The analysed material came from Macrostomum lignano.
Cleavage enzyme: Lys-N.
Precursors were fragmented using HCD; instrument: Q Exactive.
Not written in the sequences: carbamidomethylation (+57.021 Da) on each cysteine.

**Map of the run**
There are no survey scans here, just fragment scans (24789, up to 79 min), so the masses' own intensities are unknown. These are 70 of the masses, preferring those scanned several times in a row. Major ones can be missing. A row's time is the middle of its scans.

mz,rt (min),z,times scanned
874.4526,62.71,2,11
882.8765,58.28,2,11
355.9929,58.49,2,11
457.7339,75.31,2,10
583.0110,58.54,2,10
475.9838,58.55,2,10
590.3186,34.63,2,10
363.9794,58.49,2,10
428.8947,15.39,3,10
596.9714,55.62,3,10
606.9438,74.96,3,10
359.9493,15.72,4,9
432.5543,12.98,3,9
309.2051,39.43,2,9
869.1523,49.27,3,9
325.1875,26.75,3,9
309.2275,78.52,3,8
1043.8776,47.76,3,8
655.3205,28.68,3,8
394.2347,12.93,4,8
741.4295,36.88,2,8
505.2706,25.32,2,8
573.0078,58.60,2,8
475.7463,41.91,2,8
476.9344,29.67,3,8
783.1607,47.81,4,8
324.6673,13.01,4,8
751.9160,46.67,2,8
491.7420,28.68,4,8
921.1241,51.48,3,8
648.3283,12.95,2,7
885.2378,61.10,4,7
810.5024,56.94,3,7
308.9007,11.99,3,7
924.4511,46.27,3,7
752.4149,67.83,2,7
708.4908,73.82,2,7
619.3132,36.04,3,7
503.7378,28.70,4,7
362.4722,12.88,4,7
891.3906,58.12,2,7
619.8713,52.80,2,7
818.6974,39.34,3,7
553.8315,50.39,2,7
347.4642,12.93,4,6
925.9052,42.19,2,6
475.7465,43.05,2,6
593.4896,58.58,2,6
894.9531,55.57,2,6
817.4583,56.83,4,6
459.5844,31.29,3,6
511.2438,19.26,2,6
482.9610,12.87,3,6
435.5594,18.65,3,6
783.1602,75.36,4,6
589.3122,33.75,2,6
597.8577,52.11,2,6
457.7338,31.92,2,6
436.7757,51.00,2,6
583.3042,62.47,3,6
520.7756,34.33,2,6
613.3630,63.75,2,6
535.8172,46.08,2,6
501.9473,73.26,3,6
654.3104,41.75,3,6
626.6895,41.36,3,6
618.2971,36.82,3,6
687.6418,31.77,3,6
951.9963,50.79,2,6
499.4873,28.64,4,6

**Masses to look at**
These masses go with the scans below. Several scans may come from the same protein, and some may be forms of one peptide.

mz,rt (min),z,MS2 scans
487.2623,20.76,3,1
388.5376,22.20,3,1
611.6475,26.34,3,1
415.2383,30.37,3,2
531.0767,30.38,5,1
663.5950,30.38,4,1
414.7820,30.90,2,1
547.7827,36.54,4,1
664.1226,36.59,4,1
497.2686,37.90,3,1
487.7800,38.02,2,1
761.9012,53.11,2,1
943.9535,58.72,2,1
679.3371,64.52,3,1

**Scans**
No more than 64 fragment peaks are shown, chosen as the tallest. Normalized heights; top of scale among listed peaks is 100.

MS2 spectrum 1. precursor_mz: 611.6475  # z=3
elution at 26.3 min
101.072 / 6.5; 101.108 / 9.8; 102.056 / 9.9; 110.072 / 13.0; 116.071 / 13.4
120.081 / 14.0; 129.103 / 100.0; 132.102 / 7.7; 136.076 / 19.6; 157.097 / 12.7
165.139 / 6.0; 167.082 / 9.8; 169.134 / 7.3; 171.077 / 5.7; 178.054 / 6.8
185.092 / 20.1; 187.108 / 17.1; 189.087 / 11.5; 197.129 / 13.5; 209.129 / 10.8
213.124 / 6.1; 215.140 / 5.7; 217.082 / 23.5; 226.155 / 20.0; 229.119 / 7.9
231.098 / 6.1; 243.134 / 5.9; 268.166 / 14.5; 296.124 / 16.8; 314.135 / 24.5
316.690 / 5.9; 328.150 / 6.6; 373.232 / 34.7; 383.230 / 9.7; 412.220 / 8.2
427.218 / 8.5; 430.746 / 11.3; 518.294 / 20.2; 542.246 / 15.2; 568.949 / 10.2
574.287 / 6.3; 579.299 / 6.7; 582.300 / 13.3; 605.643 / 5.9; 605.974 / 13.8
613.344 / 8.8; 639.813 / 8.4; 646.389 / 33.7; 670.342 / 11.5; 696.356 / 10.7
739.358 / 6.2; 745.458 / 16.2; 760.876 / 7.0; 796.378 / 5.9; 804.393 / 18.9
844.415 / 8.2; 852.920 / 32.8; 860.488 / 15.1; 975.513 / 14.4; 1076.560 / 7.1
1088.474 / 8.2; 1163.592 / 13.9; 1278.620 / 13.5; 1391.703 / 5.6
Best candidate: KPSELDSTDDVKRTEL [99%]
Peaks accounted for: 373.232 is y_6²⁺, 646.389 is y_5, 852.920 is y_15²⁺, 314.135 is internal PSE, 217.082 is internal SE, 518.294 is y_4, 185.092 is internal PS, 226.155 is b_2, 804.393 is y_14²⁺, 296.124 is internal PSE-H2O, 745.458 is y_6, 542.246 is internal PSELD, 860.488 is y_7, 975.513 is y_8, 1163.592 is y_10, 605.974 is precursor-NH3³⁺, 1278.620 is y_11, 582.300 is y_10²⁺, 157.097 is b_3²⁺, 670.342 is b_6, 189.087 is internal ST, 430.746 is y_7²⁺, 209.129 is b_2-NH3, 696.356 is y_12²⁺, 568.949 is y_15³⁺, 102.056 is Imm-E, 101.108 is a_1, 167.082 is internal PS-H2O, 427.218 is internal PSEL, 639.813 is y_11²⁺, 1088.474 is b_10, 229.119 is internal LD, 132.102 is y_1, 1076.560 is y_9, 760.876 is y_13²⁺, 739.358 is b_7-H2O, 231.098 is internal TE, 605.643 is precursor-H2O³⁺, 243.134 is y_2-H2O, 171.077 is internal ST-H2O, 1391.703 is y_12

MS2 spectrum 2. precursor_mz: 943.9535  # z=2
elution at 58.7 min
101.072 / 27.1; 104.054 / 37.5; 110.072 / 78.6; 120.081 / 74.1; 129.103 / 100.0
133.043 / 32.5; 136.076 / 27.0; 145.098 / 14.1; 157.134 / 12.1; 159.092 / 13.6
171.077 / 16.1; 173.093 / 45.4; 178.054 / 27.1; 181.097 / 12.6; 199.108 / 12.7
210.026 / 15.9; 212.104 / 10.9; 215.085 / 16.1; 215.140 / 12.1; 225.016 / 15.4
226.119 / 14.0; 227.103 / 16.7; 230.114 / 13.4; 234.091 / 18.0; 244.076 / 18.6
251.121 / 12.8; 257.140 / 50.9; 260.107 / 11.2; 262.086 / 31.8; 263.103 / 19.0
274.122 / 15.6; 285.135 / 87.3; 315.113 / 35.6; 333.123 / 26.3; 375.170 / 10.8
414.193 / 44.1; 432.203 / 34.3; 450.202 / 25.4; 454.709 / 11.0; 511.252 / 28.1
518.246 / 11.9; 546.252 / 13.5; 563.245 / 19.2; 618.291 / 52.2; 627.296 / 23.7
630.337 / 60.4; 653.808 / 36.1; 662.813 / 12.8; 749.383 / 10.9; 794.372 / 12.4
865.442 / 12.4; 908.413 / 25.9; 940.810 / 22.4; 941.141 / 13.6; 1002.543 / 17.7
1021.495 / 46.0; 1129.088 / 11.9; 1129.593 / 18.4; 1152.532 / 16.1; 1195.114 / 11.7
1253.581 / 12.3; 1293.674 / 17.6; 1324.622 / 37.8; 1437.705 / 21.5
Best candidate: KSASGDFTNIMTAICTAV [90%]
Peaks accounted for: 120.081 is Imm-F, 618.291 is b_12-H2O²⁺, 1021.495 is b_10, 1324.622 is b_13, 104.054 is Imm-M, 653.808 is b_13-H2O²⁺, 315.113 is internal CTA-H2O, 133.043 is Imm-C(cam), 511.252 is b_10²⁺, 333.123 is internal CTA, 908.413 is b_9, 450.202 is y_4, 627.296 is b_12²⁺, 1437.705 is b_14, 1152.532 is b_11, 546.252 is b_6, 662.813 is b_13²⁺, 199.108 is b_2-NH3, 794.372 is b_8, 1253.581 is b_12, 454.709 is b_9²⁺, 375.170 is internal ICT

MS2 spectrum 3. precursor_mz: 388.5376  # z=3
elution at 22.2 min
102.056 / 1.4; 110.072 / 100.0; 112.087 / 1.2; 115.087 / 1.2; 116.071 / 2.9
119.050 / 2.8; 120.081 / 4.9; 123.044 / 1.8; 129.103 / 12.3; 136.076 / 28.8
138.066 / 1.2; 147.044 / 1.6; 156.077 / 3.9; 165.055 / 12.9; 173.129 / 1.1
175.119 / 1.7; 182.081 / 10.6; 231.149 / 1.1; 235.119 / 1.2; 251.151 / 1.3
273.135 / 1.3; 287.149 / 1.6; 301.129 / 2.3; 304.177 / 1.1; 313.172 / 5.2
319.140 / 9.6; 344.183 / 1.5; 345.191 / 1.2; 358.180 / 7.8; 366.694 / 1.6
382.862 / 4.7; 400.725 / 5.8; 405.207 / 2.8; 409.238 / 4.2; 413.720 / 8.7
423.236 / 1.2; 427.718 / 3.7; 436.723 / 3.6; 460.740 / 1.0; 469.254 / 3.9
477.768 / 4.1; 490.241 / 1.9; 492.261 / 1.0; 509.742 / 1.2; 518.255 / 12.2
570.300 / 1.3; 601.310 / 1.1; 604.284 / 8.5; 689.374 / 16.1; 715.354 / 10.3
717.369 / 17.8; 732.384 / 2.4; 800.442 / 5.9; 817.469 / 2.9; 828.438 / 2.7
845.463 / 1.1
Best candidate: KFRGENLHY [99%]
Peaks accounted for: 110.072 is Imm-H, 136.076 is Imm-Y, 518.255 is y_8²⁺, 182.081 is y_1, 715.354 is b_6-NH3, 319.140 is y_2, 358.180 is b_6-NH3²⁺, 120.081 is Imm-F, 382.862 is precursor-NH3³⁺, 817.469 is a_7, 828.438 is b_7-NH3, 732.384 is b_6, 301.129 is y_2-H2O, 490.241 is internal FRGE, 366.694 is b_6²⁺, 102.056 is Imm-E, 251.151 is internal LH, 112.087 is Imm-R-NH3, 509.742 is y_8-NH3²⁺, 423.236 is b_7²⁺, 601.310 is b_5-NH3, 304.177 is internal FR, 845.463 is b_7

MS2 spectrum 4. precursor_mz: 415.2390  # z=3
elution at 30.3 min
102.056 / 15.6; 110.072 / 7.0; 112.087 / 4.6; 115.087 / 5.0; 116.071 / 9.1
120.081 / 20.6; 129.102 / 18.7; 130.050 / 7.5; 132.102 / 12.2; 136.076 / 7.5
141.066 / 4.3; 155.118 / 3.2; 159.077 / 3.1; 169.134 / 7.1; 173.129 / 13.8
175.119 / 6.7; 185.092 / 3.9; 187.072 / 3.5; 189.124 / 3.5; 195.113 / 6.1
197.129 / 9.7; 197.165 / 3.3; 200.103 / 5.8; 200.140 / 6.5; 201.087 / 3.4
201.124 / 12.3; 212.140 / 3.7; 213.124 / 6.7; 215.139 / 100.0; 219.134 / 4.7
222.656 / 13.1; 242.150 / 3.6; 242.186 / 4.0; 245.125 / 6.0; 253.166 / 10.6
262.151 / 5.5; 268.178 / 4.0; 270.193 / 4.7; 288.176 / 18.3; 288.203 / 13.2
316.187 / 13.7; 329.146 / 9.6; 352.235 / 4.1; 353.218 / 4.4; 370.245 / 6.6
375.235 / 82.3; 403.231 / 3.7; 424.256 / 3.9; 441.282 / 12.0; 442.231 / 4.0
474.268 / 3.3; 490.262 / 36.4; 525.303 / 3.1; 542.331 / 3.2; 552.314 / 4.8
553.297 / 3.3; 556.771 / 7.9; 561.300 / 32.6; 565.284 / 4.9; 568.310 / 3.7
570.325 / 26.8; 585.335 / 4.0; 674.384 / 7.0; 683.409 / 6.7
Best candidate: KLQAEIADLRS [99%]
Peaks accounted for: 375.235 is y_3, 490.262 is y_4, 561.300 is y_5, 570.325 is b_5, 102.056 is Imm-E, 441.282 is b_4, 329.146 is internal QAE, 674.384 is y_6, 683.409 is b_6, 370.245 is b_3, 245.125 is y_2-NH3, 262.151 is y_2, 552.314 is b_5-H2O, 112.087 is Imm-R-NH3, 353.218 is b_3-NH3, 352.235 is b_3-H2O, 242.186 is b_2, 442.231 is internal LQAE, 424.256 is b_4-NH3, 212.140 is b_4-H2O²⁺, 553.297 is b_5-NH3, 542.331 is a_5

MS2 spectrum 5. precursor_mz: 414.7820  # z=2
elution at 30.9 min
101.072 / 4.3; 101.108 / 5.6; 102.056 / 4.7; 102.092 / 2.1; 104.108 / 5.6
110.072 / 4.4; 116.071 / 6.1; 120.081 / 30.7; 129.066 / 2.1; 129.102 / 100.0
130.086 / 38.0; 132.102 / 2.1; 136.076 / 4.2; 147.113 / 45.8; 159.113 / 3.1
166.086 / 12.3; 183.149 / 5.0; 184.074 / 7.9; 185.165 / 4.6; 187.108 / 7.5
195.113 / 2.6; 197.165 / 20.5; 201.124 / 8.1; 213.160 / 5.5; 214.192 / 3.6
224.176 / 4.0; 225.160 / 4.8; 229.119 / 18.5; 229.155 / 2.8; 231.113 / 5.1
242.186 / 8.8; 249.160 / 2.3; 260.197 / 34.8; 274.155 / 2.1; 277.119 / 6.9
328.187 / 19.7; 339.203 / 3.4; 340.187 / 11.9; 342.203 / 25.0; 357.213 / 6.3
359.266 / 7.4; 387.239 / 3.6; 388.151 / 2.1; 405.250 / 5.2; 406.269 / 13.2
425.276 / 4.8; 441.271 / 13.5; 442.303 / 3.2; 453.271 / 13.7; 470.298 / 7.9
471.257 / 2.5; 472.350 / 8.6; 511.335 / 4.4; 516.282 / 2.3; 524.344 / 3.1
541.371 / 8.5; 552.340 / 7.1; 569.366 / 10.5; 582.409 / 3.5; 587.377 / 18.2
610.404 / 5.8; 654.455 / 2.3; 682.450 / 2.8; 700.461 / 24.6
Best candidate: unknown

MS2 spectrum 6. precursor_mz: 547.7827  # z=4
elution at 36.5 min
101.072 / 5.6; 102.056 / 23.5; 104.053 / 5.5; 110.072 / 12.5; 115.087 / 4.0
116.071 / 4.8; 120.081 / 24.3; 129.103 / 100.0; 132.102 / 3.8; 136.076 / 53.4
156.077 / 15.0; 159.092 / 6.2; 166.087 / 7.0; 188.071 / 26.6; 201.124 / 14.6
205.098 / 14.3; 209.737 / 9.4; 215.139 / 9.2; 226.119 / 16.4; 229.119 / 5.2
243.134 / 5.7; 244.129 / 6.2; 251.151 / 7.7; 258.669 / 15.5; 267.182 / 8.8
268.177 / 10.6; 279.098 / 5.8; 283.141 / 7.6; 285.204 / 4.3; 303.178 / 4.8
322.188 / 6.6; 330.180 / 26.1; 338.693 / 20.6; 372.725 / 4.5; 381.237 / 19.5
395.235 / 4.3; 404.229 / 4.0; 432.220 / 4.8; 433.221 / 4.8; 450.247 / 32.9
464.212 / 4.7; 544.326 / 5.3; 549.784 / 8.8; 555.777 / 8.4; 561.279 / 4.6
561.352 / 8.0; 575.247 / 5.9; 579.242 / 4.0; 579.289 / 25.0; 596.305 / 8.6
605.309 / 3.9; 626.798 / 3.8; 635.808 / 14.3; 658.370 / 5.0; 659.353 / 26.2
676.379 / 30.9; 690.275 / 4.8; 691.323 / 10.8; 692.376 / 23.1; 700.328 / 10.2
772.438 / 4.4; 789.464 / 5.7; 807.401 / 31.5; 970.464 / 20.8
Best candidate: KRIYDLEGDKYDLEQRF [99%]
Peaks accounted for: 136.076 is Imm-Y, 450.247 is y_3, 807.401 is y_6, 676.379 is b_5, 659.353 is b_5-NH3, 330.180 is b_5-NH3²⁺, 579.289 is y_4, 120.081 is Imm-F, 102.056 is Imm-E, 692.376 is y_5, 970.464 is y_7, 338.693 is b_5²⁺, 201.124 is internal DL-CO, 635.808 is y_10²⁺, 691.323 is y_11-H2O²⁺, 268.177 is b_2-NH3, 700.328 is y_11²⁺, 215.139 is internal LE-CO, 549.784 is y_8²⁺, 561.352 is b_4, 166.087 is y_1, 322.188 is y_2, 244.129 is internal DK, 279.098 is internal YD, 789.464 is b_6, 243.134 is internal LE, 101.072 is Imm-Q, 544.326 is b_4-NH3, 229.119 is internal DL, 658.370 is b_5-H2O, 433.221 is y_3-NH3, 464.212 is internal GDKY, 561.279 is y_4-H2O, 772.438 is b_6-NH3, 285.204 is b_2, 395.235 is b_6²⁺, 626.798 is y_10-H2O²⁺

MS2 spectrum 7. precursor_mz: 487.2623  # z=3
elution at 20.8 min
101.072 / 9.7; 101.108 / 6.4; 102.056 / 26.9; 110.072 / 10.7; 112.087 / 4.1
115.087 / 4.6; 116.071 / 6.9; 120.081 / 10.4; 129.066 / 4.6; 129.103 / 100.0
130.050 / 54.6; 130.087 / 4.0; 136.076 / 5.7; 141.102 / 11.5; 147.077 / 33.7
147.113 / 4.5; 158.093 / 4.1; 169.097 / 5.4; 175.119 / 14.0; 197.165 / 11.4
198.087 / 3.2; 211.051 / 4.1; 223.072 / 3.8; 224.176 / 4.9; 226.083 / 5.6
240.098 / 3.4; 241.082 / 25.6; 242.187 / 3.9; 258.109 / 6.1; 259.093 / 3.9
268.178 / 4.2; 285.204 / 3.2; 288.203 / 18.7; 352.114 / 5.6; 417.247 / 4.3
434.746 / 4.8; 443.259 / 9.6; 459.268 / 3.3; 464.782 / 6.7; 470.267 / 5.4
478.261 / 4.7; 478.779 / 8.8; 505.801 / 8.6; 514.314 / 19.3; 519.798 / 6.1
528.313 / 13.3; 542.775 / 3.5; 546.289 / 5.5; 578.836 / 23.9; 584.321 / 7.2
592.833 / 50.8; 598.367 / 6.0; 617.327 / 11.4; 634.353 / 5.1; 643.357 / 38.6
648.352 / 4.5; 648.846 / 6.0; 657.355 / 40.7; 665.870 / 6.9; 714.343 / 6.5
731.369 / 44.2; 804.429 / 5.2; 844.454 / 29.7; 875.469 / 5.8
Best candidate: KRLAEMRAVEEQ [99%]
Peaks accounted for: 130.050 is y_1-NH3, 592.833 is b_10²⁺, 731.369 is y_6, 657.355 is b_11²⁺, 147.077 is y_1, 102.056 is Imm-E, 528.313 is b_9²⁺, 101.072 is Imm-Q, 443.259 is b_7²⁺, 478.779 is b_8²⁺, 584.321 is b_10-NH3²⁺, 714.343 is y_6-NH3, 101.108 is a_1, 519.798 is b_9-NH3²⁺, 258.109 is y_2-H2O, 648.846 is b_11-NH3²⁺, 598.367 is b_5, 470.267 is b_8-NH3²⁺, 434.746 is b_7-NH3²⁺, 129.066 is y_1-H2O, 648.352 is b_11-H2O²⁺, 268.178 is b_2-NH3, 112.087 is Imm-R-NH3, 259.093 is y_2-NH3, 285.204 is b_2

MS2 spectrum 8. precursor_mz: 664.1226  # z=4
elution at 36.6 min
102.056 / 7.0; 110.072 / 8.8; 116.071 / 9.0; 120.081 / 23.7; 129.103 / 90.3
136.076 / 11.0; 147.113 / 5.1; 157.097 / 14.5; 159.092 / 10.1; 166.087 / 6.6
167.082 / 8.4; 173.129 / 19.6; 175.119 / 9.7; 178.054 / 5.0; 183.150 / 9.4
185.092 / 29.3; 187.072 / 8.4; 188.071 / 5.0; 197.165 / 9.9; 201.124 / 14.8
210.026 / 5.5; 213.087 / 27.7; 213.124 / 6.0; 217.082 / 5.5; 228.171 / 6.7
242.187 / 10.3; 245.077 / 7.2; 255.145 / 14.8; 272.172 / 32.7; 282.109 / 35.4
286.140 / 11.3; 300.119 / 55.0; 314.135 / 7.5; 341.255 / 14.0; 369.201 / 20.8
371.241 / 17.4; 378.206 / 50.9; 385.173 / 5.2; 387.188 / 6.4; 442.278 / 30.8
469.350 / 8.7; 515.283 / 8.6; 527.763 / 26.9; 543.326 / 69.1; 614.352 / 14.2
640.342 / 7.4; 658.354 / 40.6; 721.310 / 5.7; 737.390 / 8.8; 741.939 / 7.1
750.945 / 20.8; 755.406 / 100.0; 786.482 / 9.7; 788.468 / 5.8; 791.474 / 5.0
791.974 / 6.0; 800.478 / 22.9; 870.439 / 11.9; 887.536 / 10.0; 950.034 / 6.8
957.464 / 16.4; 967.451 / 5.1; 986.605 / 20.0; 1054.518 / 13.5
Best candidate: KVIKGFDVVKTVGEVPSDPDTAVPR [99%]
Peaks accounted for: 755.406 is y_7, 129.103 is internal VG-CO, 543.326 is y_5, 300.119 is internal PSD, 378.206 is y_7²⁺, 658.354 is y_6, 282.109 is internal PSD-H2O, 272.172 is y_2, 442.278 is y_4, 185.092 is internal PS, 213.087 is internal DP, 527.763 is y_10²⁺, 120.081 is Imm-F, 800.478 is b_15²⁺, 369.201 is y_7-H2O²⁺, 750.945 is b_14²⁺, 986.605 is b_9, 173.129 is internal TV-CO, 371.241 is y_3, 957.464 is y_9, 255.145 is y_2-NH3, 201.124 is internal TV, 157.097 is internal VG, 341.255 is b_3, 1054.518 is y_10, 870.439 is y_8, 286.140 is internal VGE, 242.187 is internal IK, 887.536 is b_8, 175.119 is y_1, 737.390 is y_7-H2O, 469.350 is b_4, 167.082 is internal PS-H2O, 187.072 is internal GE, 314.135 is internal PDT, 640.342 is y_6-H2O, 741.939 is b_14-H2O²⁺, 102.056 is Imm-E, 950.034 is b_18²⁺, 228.171 is b_2, 387.188 is internal TVGE, 791.974 is b_15-H2O²⁺ M+1, 788.468 is b_7, 217.082 is internal DT, 385.173 is internal PDTA, 791.474 is b_15-H2O²⁺

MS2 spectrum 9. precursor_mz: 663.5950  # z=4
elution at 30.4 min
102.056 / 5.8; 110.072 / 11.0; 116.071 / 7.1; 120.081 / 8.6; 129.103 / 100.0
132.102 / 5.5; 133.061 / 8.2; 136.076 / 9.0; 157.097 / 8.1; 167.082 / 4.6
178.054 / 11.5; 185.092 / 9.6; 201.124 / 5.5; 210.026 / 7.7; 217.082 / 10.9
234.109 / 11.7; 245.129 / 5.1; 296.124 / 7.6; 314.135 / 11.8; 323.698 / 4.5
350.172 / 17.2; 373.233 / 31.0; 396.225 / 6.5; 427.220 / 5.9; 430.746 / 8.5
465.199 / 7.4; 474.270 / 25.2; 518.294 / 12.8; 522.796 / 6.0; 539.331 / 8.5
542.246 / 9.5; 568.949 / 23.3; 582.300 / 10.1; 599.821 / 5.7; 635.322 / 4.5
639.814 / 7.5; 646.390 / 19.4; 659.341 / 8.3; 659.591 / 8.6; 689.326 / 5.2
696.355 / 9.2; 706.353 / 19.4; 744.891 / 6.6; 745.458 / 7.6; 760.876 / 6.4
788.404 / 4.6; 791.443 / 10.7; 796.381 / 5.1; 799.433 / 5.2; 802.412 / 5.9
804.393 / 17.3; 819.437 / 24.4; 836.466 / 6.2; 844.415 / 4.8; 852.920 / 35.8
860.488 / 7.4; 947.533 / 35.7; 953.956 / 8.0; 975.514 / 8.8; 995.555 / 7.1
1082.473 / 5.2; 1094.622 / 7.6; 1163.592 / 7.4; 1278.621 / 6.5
Compared with scan 1, this peptide measures about 818.43 Da heavier. Recurring here: that scan's y_10²⁺, y_11, y_11²⁺, y_12²⁺, y_13²⁺, y_14²⁺, y_15²⁺ and y_15³⁺.
Best candidate: KERYELKPSELDSTDDVKRTEL [99%]
Peaks accounted for: 852.920 is y_15²⁺, 947.533 is b_7, 373.233 is y_6²⁺, 474.270 is b_7²⁺, 819.437 is b_6, 568.949 is y_15³⁺, 646.390 is y_5, 706.353 is b_5, 804.393 is y_14²⁺, 518.294 is y_4, 314.135 is internal PSE, 217.082 is internal SE, 791.443 is a_6, 582.300 is y_10²⁺, 185.092 is internal PS, 542.246 is internal PSELD, 696.355 is y_12²⁺, 136.076 is Imm-Y, 975.514 is y_8, 659.591 is precursor-NH3⁴⁺ M+1, 430.746 is y_7²⁺, 659.341 is precursor-NH3⁴⁺, 157.097 is internal PS-CO, 953.956 is b_16²⁺, 296.124 is internal PSE-H2O, 745.458 is y_6, 639.814 is y_11²⁺, 1163.592 is y_10, 860.488 is y_7, 744.891 is b_12²⁺, 1278.621 is y_11, 760.876 is y_13²⁺, 522.796 is b_8²⁺, 802.412 is b_6-NH3, 427.220 is internal PSEL, 102.056 is Imm-E, 132.102 is y_1, 689.326 is b_5-NH3, 167.082 is internal PS-H2O, 788.404 is b_13²⁺, 323.698 is y_5²⁺

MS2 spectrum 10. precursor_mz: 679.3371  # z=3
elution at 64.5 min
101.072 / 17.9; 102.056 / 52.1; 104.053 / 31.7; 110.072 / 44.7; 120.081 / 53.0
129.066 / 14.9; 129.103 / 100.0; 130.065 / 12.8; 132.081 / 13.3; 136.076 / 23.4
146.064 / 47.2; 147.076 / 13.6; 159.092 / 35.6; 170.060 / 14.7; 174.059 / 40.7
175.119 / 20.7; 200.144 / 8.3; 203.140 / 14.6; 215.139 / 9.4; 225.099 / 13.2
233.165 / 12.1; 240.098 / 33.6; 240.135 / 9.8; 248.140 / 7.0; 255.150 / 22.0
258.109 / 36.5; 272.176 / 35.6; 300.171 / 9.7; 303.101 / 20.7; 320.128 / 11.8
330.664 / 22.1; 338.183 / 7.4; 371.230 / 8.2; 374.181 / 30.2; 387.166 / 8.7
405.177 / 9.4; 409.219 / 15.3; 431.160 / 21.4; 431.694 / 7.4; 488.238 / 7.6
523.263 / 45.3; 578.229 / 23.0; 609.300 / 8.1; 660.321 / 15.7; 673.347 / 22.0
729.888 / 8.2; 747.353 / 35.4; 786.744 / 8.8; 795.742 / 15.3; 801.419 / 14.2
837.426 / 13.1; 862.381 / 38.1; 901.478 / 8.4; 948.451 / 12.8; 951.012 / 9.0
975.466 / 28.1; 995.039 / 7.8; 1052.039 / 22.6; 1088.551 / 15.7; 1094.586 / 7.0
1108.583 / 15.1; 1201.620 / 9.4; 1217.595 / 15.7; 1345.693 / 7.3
Best candidate: [+42.0106]-MEQFIKEILDSHNAYR [99%]
Peaks accounted for: 120.081 is Imm-F, 102.056 is Imm-E, 146.064 is a_1, 523.263 is y_4, 110.072 is Imm-H, 174.059 is b_1, 862.381 is y_7, 258.109 is internal EQ, 747.353 is y_6, 240.098 is internal EQ-H2O, 104.053 is Imm-M, 374.181 is y_6²⁺, 975.466 is y_8, 136.076 is Imm-Y, 578.229 is b_4, 330.664 is y_5²⁺, 673.347 is y_11²⁺, 431.160 is b_3, 303.101 is b_2, 175.119 is y_1, 101.072 is Imm-Q, 1088.551 is y_9, 660.321 is y_5, 1217.595 is y_10, 409.219 is y_3, 225.099 is internal SH, 948.451 is b_7, 405.177 is internal EQF, 387.166 is internal EQF-H2O, 729.888 is y_12²⁺, 371.230 is internal IKE, 609.300 is y_10²⁺, 488.238 is y_8²⁺, 338.183 is y_2, 431.694 is y_7²⁺, 1345.693 is y_11

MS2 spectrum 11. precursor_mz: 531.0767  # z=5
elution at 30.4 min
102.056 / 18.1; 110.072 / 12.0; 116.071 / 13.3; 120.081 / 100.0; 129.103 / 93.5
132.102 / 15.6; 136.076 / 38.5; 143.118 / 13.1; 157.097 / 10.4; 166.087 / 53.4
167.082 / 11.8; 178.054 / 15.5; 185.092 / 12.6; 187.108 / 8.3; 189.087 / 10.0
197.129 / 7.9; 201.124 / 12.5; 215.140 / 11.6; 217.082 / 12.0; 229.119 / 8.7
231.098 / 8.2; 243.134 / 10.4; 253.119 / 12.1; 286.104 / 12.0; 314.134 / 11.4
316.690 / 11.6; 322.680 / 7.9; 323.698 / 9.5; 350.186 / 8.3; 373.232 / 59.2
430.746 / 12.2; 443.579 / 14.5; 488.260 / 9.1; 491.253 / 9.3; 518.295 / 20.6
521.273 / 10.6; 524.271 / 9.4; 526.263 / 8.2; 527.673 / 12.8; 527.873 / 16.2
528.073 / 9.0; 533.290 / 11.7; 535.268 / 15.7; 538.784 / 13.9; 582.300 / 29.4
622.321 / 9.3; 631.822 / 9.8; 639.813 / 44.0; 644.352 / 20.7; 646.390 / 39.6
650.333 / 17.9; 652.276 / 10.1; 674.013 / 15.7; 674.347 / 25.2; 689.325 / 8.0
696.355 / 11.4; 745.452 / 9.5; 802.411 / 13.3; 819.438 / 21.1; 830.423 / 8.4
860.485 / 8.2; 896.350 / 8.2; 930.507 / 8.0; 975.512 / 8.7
Same neutral mass as scan 9, in a different charge state and at about the same time. Shared peaks include that scan's y_6, y_6²⁺, y_7, y_7²⁺, y_8, y_10²⁺, y_11²⁺ and y_12²⁺.
Best candidate: KERYELKPSELDSTDDVKRTEL [99%]
Peaks accounted for: 373.232 is y_6²⁺, 639.813 is y_11²⁺, 646.390 is y_5, 136.076 is Imm-Y, 582.300 is y_10²⁺, 819.438 is b_6, 518.295 is y_4, 102.056 is Imm-E, 527.873 is precursor-NH3⁵⁺ M+1, 132.102 is y_1, 538.784 is y_9²⁺, 802.411 is b_6-NH3, 527.673 is precursor-NH3⁵⁺, 430.746 is y_7²⁺, 696.355 is y_12²⁺, 314.134 is internal PSE, 243.134 is y_2-H2O, 745.452 is y_6, 323.698 is y_5²⁺, 622.321 is b_10-NH3²⁺, 488.260 is y_8²⁺, 528.073 is precursor-NH3⁵⁺ M+2, 975.512 is y_8, 830.423 is b_14-NH3²⁺, 860.485 is y_7, 930.507 is b_7-NH3, 689.325 is b_5-NH3

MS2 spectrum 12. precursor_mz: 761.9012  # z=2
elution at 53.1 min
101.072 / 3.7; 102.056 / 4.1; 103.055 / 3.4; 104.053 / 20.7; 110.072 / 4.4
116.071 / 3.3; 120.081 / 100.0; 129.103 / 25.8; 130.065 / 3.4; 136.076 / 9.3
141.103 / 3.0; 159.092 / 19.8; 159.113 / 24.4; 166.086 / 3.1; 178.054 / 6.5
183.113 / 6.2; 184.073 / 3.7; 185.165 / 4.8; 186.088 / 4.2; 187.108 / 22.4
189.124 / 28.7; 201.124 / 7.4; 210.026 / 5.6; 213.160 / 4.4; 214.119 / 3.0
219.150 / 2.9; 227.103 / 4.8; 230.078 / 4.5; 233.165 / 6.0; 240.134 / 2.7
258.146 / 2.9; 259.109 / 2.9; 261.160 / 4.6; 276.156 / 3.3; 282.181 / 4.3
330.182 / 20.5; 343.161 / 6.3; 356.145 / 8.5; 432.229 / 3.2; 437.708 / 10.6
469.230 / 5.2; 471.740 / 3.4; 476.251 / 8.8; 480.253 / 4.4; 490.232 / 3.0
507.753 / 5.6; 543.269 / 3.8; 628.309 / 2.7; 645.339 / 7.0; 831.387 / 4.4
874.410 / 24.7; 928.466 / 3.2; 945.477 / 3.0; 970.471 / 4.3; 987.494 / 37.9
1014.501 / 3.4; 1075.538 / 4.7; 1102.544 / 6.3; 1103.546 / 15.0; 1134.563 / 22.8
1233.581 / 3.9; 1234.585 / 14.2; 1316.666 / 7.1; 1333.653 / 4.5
Best candidate: KTAMNVNDLFLSVA [99%]
Peaks accounted for: 120.081 is Imm-F, 987.494 is b_9, 189.124 is y_2, 874.410 is b_8, 159.113 is internal SV-CO, 1134.563 is b_10, 187.108 is internal SV, 104.053 is Imm-M, 437.708 is b_8²⁺, 201.124 is internal LS, 1316.666 is b_12-H2O, 645.339 is b_6, 343.161 is internal NDL, 183.113 is internal LS-H2O, 233.165 is internal LF-CO, 261.160 is internal LF, 230.078 is internal ND, 970.471 is b_9-NH3, 276.156 is y_3, 432.229 is b_4, 214.119 is internal NV, 490.232 is internal NDLF, 258.146 is y_3-H2O, 628.309 is b_6-NH3
Further peaks fit a co-eluting peptide: KEFAPEEISAMVLG, 2+, precursor 760.89. Ions: 476.251 is b_4, 831.387 is b_7, 1102.544 is b_10, 1233.581 is b_11

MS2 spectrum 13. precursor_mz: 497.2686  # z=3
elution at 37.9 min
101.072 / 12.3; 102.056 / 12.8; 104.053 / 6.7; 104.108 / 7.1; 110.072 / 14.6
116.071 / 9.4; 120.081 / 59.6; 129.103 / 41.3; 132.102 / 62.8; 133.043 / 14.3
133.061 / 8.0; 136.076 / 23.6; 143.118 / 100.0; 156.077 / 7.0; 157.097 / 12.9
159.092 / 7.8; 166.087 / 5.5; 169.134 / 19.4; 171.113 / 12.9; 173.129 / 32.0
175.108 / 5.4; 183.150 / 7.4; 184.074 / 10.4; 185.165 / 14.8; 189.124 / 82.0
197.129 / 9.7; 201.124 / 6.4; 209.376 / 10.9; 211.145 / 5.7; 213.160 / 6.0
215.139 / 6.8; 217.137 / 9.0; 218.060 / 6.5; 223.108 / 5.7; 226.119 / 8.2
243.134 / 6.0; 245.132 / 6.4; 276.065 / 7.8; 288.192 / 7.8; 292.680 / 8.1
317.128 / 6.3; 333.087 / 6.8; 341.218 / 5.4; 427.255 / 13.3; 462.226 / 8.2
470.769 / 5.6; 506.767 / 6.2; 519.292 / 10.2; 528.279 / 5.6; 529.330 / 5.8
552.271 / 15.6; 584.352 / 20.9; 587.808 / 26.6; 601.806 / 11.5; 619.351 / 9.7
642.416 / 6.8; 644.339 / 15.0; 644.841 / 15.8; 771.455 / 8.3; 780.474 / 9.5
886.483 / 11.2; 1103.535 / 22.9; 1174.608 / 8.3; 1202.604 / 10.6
Best candidate: KRIMIEDCGVVGI [99%]
Peaks accounted for: 189.124 is y_2, 132.102 is y_1, 1103.535 is b_9, 552.271 is b_9²⁺, 133.043 is Imm-C(cam), 171.113 is y_2-H2O, 102.056 is Imm-E, 601.806 is b_10²⁺, 886.483 is b_7, 1202.604 is b_10, 1174.608 is a_10, 771.455 is b_6, 288.192 is y_3, 333.087 is internal DCG, 642.416 is b_5, 104.053 is Imm-M, 317.128 is internal CGV, 529.330 is b_4

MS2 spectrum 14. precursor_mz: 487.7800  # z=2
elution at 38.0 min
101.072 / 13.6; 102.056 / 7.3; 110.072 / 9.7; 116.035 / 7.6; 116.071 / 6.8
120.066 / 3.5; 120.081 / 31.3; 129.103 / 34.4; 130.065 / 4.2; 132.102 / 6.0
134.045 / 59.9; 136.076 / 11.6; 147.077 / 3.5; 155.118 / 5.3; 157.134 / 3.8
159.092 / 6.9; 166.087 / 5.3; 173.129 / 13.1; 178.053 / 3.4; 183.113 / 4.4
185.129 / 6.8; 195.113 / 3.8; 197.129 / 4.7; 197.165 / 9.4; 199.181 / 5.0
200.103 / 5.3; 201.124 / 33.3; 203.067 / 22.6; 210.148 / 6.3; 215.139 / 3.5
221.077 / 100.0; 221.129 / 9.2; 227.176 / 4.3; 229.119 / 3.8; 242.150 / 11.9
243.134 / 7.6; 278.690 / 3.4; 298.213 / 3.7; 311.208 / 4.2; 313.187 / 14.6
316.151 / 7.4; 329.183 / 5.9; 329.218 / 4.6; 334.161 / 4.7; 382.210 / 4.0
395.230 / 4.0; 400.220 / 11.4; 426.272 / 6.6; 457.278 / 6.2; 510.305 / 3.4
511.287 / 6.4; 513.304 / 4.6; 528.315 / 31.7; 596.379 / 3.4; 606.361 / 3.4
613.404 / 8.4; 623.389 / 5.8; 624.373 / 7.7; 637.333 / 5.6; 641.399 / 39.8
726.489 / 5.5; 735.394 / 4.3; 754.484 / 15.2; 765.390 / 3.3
Best candidate: KSLQALLSD [99%]
Peaks accounted for: 221.077 is y_2, 134.045 is y_1, 641.399 is b_6, 201.124 is internal SL, 528.315 is b_5, 203.067 is y_2-H2O, 754.484 is b_7, 313.187 is internal LQA, 101.072 is Imm-Q, 173.129 is internal SL-CO, 242.150 is internal LQ, 400.220 is internal SLQA, 613.404 is a_6, 624.373 is b_6-NH3, 116.035 is y_1-H2O, 316.151 is y_3-H2O, 185.129 is internal AL, 426.272 is internal LQAL, 511.287 is b_5-NH3, 457.278 is b_4, 329.183 is internal SLQ, 623.389 is b_6-H2O, 726.489 is a_7, 200.103 is internal QA, 199.181 is internal LL-CO, 334.161 is y_3, 329.218 is b_3, 183.113 is internal SL-H2O, 227.176 is internal LL, 311.208 is b_3-H2O, 157.134 is internal AL-CO, 298.213 is internal ALL, 510.305 is b_5-H2O

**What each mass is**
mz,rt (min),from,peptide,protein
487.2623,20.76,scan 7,KRLAEMRAVEEQ,Troponin T (A0A267DAM4)
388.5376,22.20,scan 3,KFRGENLHY,Peptidyl-prolyl cis-trans isomerase (A0A1I8HZ02)
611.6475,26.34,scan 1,KPSELDSTDDVKRTEL,Peptidyl-prolyl cis-trans isomerase (A0A1I8HZ02)
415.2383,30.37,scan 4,KLQAEIADLRS,Troponin T (A0A267DAM4)
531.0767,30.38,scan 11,KERYELKPSELDSTDDVKRTEL,Peptidyl-prolyl cis-trans isomerase (A0A1I8HZ02)
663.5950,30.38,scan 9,KERYELKPSELDSTDDVKRTEL,Peptidyl-prolyl cis-trans isomerase (A0A1I8HZ02)
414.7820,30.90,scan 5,no label,-
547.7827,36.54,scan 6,KRIYDLEGDKYDLEQRF,Troponin T (A0A267DAM4)
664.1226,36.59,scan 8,KVIKGFDVVKTVGEVPSDPDTAVPR,Peptidyl-prolyl cis-trans isomerase (A0A1I8HZ02)
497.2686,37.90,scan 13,KRIMIEDCGVVGI,Peptidyl-prolyl cis-trans isomerase (A0A1I8HZ02)
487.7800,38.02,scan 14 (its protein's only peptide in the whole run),KSLQALLSD,Uncharacterized protein (A0A267ETU6) (rests on one peptide)
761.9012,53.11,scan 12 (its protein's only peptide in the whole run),KTAMNVNDLFLSVA,VWFA domain-containing protein (A0A1I8JRM3) (rests on one peptide)
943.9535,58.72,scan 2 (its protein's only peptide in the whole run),KSASGDFTNIMTAICTAV,"Fructose-1,6-bisphosphatase isozyme 2 (A0A1I8HX50) (rests on one peptide)"
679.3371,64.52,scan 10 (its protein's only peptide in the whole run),[+42.0106]-MEQFIKEILDSHNAYR,SCP domain-containing protein (A0A1I8J9D5) (rests on one peptide)

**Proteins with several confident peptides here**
- Scans 1, 3, 8, 9, 11 and 13: 5 peptides of Peptidyl-prolyl cis-trans isomerase (A0A1I8HZ02). These scans cover residues 78-86 and 169-228 of its 228 residues.
- Scans 4, 6 and 7: 3 peptides of Troponin T (BOX15_Mlig013920g2, A0A267DAM4). These scans cover residues 79-89, 103-114 and 218-234 of its 357 residues.